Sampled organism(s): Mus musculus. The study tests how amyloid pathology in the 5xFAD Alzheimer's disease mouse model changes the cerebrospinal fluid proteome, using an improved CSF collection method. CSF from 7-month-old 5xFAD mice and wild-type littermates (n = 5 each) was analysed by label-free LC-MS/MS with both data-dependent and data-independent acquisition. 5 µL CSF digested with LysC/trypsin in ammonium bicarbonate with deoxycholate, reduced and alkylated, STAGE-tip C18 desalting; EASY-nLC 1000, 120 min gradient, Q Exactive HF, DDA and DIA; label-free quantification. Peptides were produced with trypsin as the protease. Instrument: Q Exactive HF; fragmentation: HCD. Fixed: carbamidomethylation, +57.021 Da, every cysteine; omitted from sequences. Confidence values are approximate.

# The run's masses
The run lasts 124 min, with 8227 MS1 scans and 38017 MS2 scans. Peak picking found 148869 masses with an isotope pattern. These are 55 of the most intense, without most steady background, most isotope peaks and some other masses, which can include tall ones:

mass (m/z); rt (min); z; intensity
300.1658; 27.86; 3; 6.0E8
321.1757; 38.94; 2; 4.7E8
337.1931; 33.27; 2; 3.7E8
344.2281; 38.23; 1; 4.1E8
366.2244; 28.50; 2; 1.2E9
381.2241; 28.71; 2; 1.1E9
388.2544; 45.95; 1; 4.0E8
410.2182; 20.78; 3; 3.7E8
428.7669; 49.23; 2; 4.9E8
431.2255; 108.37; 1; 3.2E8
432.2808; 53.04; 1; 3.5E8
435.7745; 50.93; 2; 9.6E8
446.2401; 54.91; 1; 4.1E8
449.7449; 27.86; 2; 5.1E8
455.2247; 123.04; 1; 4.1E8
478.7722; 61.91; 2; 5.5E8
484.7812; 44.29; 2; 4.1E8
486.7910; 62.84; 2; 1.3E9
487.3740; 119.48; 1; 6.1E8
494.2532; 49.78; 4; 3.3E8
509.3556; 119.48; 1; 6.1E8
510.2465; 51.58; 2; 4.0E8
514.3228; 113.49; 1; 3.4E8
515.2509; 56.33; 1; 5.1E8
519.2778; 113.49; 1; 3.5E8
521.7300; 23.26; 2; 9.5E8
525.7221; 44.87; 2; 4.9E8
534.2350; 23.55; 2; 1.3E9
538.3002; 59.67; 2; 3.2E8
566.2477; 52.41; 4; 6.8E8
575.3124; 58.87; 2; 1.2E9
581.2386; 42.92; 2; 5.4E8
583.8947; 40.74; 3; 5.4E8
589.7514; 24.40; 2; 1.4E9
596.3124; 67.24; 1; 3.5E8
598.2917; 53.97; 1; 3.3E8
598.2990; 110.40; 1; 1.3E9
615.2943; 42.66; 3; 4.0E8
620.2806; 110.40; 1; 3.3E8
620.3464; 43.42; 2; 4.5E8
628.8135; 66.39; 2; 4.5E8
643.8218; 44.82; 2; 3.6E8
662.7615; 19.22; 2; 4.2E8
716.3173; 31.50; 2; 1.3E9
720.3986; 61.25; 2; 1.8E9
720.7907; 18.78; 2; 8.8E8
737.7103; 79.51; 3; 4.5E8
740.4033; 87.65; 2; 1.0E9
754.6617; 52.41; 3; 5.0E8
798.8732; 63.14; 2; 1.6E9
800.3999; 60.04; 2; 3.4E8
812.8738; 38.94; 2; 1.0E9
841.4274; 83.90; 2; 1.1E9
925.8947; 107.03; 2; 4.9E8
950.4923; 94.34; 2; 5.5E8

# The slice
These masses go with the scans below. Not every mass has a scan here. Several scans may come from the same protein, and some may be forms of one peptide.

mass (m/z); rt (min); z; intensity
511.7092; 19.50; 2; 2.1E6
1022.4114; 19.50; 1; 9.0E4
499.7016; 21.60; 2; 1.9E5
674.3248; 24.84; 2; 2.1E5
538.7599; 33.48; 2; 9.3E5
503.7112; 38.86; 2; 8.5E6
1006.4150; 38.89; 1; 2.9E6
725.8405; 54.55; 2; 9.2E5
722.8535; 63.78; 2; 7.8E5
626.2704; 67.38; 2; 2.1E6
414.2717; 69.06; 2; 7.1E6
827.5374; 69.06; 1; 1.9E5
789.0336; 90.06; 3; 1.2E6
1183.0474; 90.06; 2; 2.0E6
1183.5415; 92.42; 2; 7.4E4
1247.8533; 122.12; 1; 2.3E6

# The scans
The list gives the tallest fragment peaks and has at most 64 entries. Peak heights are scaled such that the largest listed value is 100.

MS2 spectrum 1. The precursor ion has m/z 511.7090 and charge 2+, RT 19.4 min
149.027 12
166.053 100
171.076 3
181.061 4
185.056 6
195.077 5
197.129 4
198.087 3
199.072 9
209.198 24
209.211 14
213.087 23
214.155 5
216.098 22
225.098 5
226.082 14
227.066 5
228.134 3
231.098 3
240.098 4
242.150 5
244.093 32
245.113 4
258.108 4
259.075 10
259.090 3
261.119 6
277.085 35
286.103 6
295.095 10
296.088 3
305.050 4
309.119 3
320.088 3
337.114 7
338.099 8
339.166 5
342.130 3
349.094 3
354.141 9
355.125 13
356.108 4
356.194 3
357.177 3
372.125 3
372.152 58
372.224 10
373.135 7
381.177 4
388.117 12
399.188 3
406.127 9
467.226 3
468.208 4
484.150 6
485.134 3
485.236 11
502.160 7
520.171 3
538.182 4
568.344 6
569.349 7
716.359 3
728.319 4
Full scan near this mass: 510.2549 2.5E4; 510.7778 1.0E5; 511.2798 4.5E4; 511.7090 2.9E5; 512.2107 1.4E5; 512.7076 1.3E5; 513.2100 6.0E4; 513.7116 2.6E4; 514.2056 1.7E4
Peaks accounted for: y1 +M(+15.99) 166.053; y2 +E 295.095; y4 +NE 538.182; b2 +NE 244.093; b3 +Q 372.152; b4 +I 485.236; b6 +NE 728.319; y2-CH4SO 231.098; y2-H2O 277.085; y3-H2O 406.127; y4-H2O 520.171; b2-H2O 226.082; b2-NH3 227.066; b3-H2O 354.141; b3-NH3 355.125; b4-H2O 467.226; b4-NH3 468.208; a2 216.098; internal QI-CO 214.155; internal IN 228.134; internal EQ-H2O 240.098; internal QI 242.150; internal EQ 258.108; internal EE 259.090; internal INE-H2O 339.166; internal QIN 356.194; internal INE 357.177; internal NEE 373.135
Interpretation: NEQINEEM(+15.99) (confidence 99%)

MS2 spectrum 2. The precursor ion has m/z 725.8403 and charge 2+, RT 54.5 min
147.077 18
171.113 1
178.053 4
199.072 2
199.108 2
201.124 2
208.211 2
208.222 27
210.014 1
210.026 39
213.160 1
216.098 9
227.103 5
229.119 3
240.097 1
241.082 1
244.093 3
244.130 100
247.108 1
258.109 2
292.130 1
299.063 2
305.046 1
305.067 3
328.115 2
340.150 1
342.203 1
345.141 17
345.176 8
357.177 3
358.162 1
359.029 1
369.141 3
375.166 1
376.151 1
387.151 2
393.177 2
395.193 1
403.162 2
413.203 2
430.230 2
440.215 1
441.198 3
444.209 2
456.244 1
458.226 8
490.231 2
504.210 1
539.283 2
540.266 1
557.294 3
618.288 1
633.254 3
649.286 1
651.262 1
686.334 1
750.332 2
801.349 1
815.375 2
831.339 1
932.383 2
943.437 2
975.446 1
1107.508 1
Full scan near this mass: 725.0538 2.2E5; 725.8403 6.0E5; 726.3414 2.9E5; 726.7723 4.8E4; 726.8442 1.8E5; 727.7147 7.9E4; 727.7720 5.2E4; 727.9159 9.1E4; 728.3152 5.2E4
Peaks accounted for: y1 +Q 147.077; y2 +P 244.130; y3 +T 345.176; b2 +TN 216.098; b3 +E 345.141; b4 +I 458.226; b5 +V 557.294; b6 +E 686.334; b7 +E 815.375; b8 +Q 943.437; y2-NH3 227.103; y4-H2O 490.231; y5-H2O 618.288; y8-H2O 975.446; b2-NH3 199.072; b3-NH3 328.115; b4-H2O 440.215; b4-NH3 441.198; b5-H2O 539.283; b5-NH3 540.266; a4 430.230; internal TP-CO 171.113; internal TP 199.108; internal VE-CO 201.124; internal IV 213.160; internal VE 229.119; internal EQ-H2O 240.097; internal NE 244.093; internal EQ 258.109; internal QY 292.130; internal VEE-H2O 340.150; internal EIV 342.203; internal NEI 357.177; internal VEE 358.162; internal EEQ-H2O 369.141; internal QYT-H2O 375.166; internal EEQ 387.151; internal QYT 393.177; internal NEIV 456.244
Interpretation: TNEIVEEQYTPQ (confidence 99%)

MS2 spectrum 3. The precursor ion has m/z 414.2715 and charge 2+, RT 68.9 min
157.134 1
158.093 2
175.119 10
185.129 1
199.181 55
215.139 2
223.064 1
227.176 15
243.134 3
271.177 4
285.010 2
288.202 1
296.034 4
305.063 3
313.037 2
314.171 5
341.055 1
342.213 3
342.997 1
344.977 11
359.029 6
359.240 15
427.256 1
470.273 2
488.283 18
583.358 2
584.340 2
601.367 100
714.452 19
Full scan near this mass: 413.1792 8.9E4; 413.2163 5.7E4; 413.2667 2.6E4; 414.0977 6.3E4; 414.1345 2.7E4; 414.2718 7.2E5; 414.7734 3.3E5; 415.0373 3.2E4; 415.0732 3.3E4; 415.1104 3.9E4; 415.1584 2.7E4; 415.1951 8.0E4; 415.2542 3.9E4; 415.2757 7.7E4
Peaks accounted for: y1 +R 175.119; y2 +L 288.202; y3 +A 359.240; y4 +E 488.283; y5 +L 601.367; y6 +I 714.452; b2 +II 227.176; y1-NH3 158.093; y2-NH3 271.177; y3-NH3 342.213; y4-H2O 470.273; y5-H2O 583.358; y5-NH3 584.340; a2 199.181; internal AL-CO 157.134; internal AL 185.129; internal LE-CO 215.139; internal LE 243.134; internal LEA 314.171; internal ILEA 427.256
Interpretation: IILEALR (confidence 99%)

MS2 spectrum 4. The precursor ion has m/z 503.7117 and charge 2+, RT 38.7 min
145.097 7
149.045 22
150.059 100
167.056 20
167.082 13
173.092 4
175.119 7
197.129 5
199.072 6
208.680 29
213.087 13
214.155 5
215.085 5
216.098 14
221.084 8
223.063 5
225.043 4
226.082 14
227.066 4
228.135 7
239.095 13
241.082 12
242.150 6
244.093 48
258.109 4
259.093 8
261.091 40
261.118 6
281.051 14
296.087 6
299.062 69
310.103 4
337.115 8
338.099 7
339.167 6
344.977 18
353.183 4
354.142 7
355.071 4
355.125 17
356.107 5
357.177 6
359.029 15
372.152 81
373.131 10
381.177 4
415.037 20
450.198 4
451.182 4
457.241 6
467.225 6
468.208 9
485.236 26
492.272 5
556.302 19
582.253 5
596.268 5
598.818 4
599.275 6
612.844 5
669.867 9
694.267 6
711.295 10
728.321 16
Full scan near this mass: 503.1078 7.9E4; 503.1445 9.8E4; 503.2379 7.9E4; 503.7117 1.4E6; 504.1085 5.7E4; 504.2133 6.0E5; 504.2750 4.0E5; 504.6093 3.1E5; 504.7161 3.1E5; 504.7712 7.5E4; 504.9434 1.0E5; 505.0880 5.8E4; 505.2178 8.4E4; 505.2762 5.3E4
Relative to scan 1, the neutral mass is about 15.99 Da lighter. Recurring here: that scan's b2, b3, b4 and b6. Moved by the same mass: scan 1's y1 to 150.059.
Peaks accounted for: y1 +M 150.059; b2 +NE 244.093; b3 +Q 372.152; b4 +I 485.236; b5 +N 599.275; b6 +E 728.321; y2-H2O 261.091; b2-H2O 226.082; b2-NH3 227.066; b3-H2O 354.142; b3-NH3 355.125; b4-H2O 467.225; b4-NH3 468.208; b5-NH3 582.253; b6-NH3 711.295; a2 216.098; a4 457.241; internal QI-CO 214.155; internal IN 228.135; internal EE-H2O 241.082; internal QI 242.150; internal EQ 258.109; internal EE 259.093; internal INE-H2O 339.167; internal INE 357.177
Interpretation: NEQINEEM (confidence 99%)

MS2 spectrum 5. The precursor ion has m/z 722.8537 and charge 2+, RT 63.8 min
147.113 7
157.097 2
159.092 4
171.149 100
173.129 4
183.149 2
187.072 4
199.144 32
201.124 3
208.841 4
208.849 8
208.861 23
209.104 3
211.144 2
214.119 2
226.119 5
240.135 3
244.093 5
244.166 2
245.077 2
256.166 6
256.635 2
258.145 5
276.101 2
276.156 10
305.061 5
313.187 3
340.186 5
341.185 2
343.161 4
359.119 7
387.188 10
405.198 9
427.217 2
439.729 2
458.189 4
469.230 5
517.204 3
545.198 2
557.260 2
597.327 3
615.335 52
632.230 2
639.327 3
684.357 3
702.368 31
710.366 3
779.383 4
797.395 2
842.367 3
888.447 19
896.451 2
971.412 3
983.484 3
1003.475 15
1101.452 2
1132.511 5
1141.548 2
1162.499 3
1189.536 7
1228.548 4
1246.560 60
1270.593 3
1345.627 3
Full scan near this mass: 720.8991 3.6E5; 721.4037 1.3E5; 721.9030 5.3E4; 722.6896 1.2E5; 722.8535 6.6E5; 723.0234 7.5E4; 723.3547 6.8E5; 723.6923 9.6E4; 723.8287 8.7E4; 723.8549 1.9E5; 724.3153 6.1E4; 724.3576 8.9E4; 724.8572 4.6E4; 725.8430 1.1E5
Peaks accounted for: y1 +K 147.113; y2 +E 276.156; y3 +E 405.198; y5 +PI 615.335; y6 +S 702.368; y7 +W 888.447; y8 +D 1003.475; y9 +E 1132.511; y10 +G 1189.536; y11 +G 1246.560; y12 +V 1345.627; b2 +VV 199.144; b3 +G 256.166; b4 +G 313.187; b6 +ED 557.260; y2-H2O 258.145; y3-H2O 387.188; y5-H2O 597.327; y6-H2O 684.357; y11-H2O 1228.548; a2 171.149; internal VG 157.097; internal PI-CO 183.149; internal GE 187.072; internal PI 211.144; internal VGG 214.119; internal GGE 244.093; internal ED 245.077; internal PIE 340.186; internal VGGE 343.161; internal GGED 359.119; internal SPIE 427.217; internal PIEE 469.230; imm W 159.092
Interpretation: VVGGEDWSPIEEK (confidence 99%)

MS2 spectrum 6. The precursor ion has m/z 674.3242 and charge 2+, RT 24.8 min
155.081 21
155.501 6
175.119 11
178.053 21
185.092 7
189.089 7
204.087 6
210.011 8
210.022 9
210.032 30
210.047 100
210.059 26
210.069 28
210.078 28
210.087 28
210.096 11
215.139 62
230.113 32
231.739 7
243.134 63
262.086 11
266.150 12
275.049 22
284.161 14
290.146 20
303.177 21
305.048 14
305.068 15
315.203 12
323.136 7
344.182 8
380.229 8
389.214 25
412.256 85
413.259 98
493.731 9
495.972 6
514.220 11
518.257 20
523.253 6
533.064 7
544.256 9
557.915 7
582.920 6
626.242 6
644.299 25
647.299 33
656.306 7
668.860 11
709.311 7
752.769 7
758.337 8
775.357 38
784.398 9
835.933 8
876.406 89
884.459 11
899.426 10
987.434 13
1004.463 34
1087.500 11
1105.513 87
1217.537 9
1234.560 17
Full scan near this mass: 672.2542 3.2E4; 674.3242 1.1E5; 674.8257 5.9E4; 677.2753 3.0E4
Peaks accounted for: y2 +RD 290.146; y3 +V 389.214; y4 +E 518.257; y5 +E 647.299; y6 +Q 775.357; y7 +T 876.406; y8 +Q 1004.463; y9 +T 1105.513; y10 +E 1234.560; b2 +IE 243.134; b3 +T 344.182; y6-NH3 758.337; y8-NH3 987.434; y8-H2O++ 493.731; y9-H2O 1087.500; y9-H2O++ 544.256; y10-NH3 1217.537; a2 215.139
Interpretation: IETQTQEEVRD (confidence 99%)

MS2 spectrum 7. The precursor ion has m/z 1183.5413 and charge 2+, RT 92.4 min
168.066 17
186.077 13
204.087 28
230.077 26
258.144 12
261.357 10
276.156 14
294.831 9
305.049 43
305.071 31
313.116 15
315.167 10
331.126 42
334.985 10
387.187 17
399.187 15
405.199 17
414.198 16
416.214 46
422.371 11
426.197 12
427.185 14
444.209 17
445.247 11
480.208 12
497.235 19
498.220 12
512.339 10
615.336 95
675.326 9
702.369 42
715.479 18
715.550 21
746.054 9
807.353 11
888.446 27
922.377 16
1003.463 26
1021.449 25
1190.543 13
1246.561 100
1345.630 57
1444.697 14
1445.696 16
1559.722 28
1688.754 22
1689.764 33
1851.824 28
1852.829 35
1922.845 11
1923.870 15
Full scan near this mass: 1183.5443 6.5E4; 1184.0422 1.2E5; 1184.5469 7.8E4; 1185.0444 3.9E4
Against scan 5, this peptide measures about 921.38 Da heavier. Shared peaks include scan 5's y2, y3, y5, y6, y7, y11 and y12.
Peaks accounted for: y2 +EK 276.156; y3 +E 405.199; y5 +PI 615.336; y6 +S 702.369; y7 +W 888.446; y11 1246.561; y12 +V 1345.630; y13 +V 1444.697; y14 +D 1559.722; y15 +E 1688.754; y16 +Y 1851.824; b3 +TN(+0.98)N 331.126; b4 +I 444.209; b7 +AYE 807.353; b8 +D 922.377; b9 +V 1021.449; y2-H2O 258.144; y3-H2O 387.187; b3-H2O 313.116; b4-H2O 426.197; b4-NH3 427.185; b5-H2O 497.235; b5-NH3 498.220; a4 416.214; internal N(+0.98)N 230.077; internal N(+0.98)NIA 414.198; y13 M+1 1445.696; y15 M+1 1689.764; y16 M+1 1852.829
Interpretation: TN(+0.98)NIAYEDVVGGEDWSPIEEK (confidence 80%); else TNN(+0.98)IAYEDVVGGEDWSPIEEK (confidence 15%)
These differ only in where the modification sits.

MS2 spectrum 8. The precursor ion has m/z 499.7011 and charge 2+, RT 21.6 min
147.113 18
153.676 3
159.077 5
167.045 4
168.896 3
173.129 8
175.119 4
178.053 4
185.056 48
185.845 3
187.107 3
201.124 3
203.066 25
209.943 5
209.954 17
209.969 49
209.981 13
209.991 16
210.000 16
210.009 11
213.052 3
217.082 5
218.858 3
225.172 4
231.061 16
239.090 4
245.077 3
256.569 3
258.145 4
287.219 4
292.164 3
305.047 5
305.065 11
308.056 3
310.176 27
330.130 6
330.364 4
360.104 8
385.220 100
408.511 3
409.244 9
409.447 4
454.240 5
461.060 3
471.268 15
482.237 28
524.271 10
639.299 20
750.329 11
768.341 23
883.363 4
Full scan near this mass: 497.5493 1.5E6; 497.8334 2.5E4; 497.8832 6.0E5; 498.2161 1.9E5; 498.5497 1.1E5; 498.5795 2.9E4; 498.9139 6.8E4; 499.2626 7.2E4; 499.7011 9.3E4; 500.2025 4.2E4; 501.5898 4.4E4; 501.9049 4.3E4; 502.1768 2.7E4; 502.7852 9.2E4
Peaks accounted for: y1 +K 147.113; y2 +Y 310.176; y3 +V 409.244; y4 +D 524.271; y5 +D 639.299; y6 +E 768.341; y7 +D 883.363; b2 +DD 231.061; b3 +E 360.104; y2-H2O 292.164; y6-H2O 750.329; b2-H2O 213.052; a2 203.066; internal DDV 330.130
Interpretation: DDEDDVYK (confidence 99%)

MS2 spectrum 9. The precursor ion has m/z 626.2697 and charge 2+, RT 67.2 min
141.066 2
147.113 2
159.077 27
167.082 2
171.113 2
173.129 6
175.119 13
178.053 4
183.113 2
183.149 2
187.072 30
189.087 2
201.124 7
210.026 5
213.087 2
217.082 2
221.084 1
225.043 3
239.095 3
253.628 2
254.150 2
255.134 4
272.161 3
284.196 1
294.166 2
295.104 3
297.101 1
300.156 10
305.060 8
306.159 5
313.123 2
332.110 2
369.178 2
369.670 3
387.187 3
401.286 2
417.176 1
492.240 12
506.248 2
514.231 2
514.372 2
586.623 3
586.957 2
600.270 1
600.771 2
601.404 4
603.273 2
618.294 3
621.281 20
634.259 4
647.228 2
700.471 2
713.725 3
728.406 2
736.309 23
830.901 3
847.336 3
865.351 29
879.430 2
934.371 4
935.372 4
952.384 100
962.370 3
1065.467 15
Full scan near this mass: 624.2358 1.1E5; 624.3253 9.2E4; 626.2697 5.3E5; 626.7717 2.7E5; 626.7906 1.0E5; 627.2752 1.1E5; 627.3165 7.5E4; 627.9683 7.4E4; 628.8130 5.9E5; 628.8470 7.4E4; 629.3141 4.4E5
Peaks accounted for: y1 +R 175.119; y2 +M 306.159; y3 +W 492.240; y4 +E 621.281; y5 +D 736.309; y6 +E 865.351; y7 +S 952.384; y8 +L 1065.467; b2 +DA 187.072; b3 +L 300.156; b4 +S 387.187; y4-H2O 603.273; y6-H2O 847.336; y7-H2O 934.371; b4-H2O 369.178; a2 159.077; a3 272.161; internal LS-CO 173.129; internal LS-H2O 183.113; internal SE-CO 189.087; internal LS 201.124; internal SE 217.082; internal SED 332.110; y7-H2O M+1 935.372
Interpretation: DALSEDEWMR (confidence 99%)

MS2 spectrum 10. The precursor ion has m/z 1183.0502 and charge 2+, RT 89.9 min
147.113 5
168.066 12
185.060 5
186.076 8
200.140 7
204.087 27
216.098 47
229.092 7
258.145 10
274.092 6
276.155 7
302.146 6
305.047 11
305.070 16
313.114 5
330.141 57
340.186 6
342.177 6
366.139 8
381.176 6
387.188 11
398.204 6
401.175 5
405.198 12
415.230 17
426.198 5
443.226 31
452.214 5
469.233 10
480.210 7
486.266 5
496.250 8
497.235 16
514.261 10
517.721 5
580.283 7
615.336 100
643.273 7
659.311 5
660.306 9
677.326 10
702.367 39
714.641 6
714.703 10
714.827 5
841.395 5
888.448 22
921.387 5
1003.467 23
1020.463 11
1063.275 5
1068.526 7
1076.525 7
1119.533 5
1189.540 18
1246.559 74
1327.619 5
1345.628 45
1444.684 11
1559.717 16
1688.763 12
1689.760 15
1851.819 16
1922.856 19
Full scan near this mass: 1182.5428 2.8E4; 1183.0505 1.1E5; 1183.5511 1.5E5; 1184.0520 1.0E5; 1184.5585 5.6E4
Compared with scan 5, the neutral mass is about 920.39 Da heavier. Shared peaks include that scan's y3, y5, y6, y7, y8, y10, y11 and y12. Moved by the same mass: that scan's b2 to 1119.533 (b10 here).
Peaks accounted for: y1 +K 147.113; y2 +E 276.155; y3 +E 405.198; y5 +PI 615.336; y6 +S 702.367; y7 +W 888.448; y8 +D 1003.467; y10 +GE 1189.540; y11 +G 1246.559; y12 +V 1345.628; y13 +V 1444.684; y14 +D 1559.717; y15 +E 1688.763; y16 +Y 1851.819; y17 +A 1922.856; b2 +TN 216.098; b3 +N 330.141; b4 +I 443.226; b5 +A 514.261; b6 +Y 677.326; b8 +ED 921.387; b9 +V 1020.463; b10 +V 1119.533; y2-H2O 258.145; y3-H2O 387.188; y12-H2O 1327.619; b3-NH3 313.114; b4-NH3 426.198; b5-H2O 496.250; b5-NH3 497.235; b6-H2O 659.311; a3 302.146; a4 415.230; a5 486.266; internal NN 229.092; internal PIE 340.186; internal NNI 342.177; internal PIEE 469.233; y15 M+1 1689.760
Interpretation: TNNIAYEDVVGGEDWSPIEEK (confidence 99%)

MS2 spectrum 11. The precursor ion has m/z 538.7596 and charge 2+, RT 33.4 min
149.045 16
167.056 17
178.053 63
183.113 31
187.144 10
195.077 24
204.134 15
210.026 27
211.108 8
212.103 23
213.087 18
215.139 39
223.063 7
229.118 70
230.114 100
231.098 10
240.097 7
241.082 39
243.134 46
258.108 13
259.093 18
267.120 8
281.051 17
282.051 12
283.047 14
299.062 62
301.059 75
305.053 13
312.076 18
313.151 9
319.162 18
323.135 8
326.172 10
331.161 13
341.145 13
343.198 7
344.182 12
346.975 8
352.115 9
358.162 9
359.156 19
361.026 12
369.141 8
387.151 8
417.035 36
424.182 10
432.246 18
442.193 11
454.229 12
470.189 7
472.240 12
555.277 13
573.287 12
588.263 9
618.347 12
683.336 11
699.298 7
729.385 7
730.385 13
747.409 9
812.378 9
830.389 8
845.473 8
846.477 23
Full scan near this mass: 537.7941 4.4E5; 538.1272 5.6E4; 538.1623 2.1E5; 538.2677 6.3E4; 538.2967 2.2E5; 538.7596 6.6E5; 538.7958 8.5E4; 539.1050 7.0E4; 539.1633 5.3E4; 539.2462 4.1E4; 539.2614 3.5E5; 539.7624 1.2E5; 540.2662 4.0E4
Peaks accounted for: b2 +IE 243.134; b3 +T 344.182; b4 +Q 472.240; b5 +T 573.287; b7 +QE 830.389; y2-H2O 229.118; y3-H2O 358.162; b3-H2O 326.172; b4-H2O 454.229; b5-H2O 555.277; b6-H2O 683.336; b7-H2O 812.378; a2 215.139; internal TQT-H2O 313.151; internal TQT 331.161; internal ETQ-H2O 341.145; internal ETQ 359.156; internal QEE-H2O 369.141; internal QEE 387.151
Interpretation: IETQTQEEV (confidence 98%)

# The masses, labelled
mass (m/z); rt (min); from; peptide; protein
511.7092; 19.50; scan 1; NEQINEEM(+15.99); Scg2
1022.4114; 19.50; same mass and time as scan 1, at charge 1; NEQINEEM(+15.99); Scg2
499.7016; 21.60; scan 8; DDEDDVYK; Scg2
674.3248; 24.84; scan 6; IETQTQEEVRD; Scg2
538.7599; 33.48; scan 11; IETQTQEEV; Scg2
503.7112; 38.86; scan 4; NEQINEEM; Scg2
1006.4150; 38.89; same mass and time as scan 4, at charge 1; NEQINEEM; Scg2
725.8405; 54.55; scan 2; TNEIVEEQYTPQ; Scg2
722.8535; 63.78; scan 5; VVGGEDWSPIEEK; Scg2
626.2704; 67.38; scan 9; DALSEDEWMR; Scg2
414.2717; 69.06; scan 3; IILEALR; Scg2
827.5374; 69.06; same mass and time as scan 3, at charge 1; IILEALR; Scg2
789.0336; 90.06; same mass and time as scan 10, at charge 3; TNNIAYEDVVGGEDWSPIEEK; Scg2
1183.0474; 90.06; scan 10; TNNIAYEDVVGGEDWSPIEEK; Scg2
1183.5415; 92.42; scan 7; TN(+0.98)NIAYEDVVGGEDWSPIEEK (site uncertain); Scg2
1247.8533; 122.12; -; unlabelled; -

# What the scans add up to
- Scans 1, 2, 3, 4, 5, 6, 7, 8, 9, 10 and 11: 9 peptides of Secretogranin-2 (Scg2, Q03517). These scans cover residues 105-121, 184-195, 230-269 and 277-284 of its 617 residues.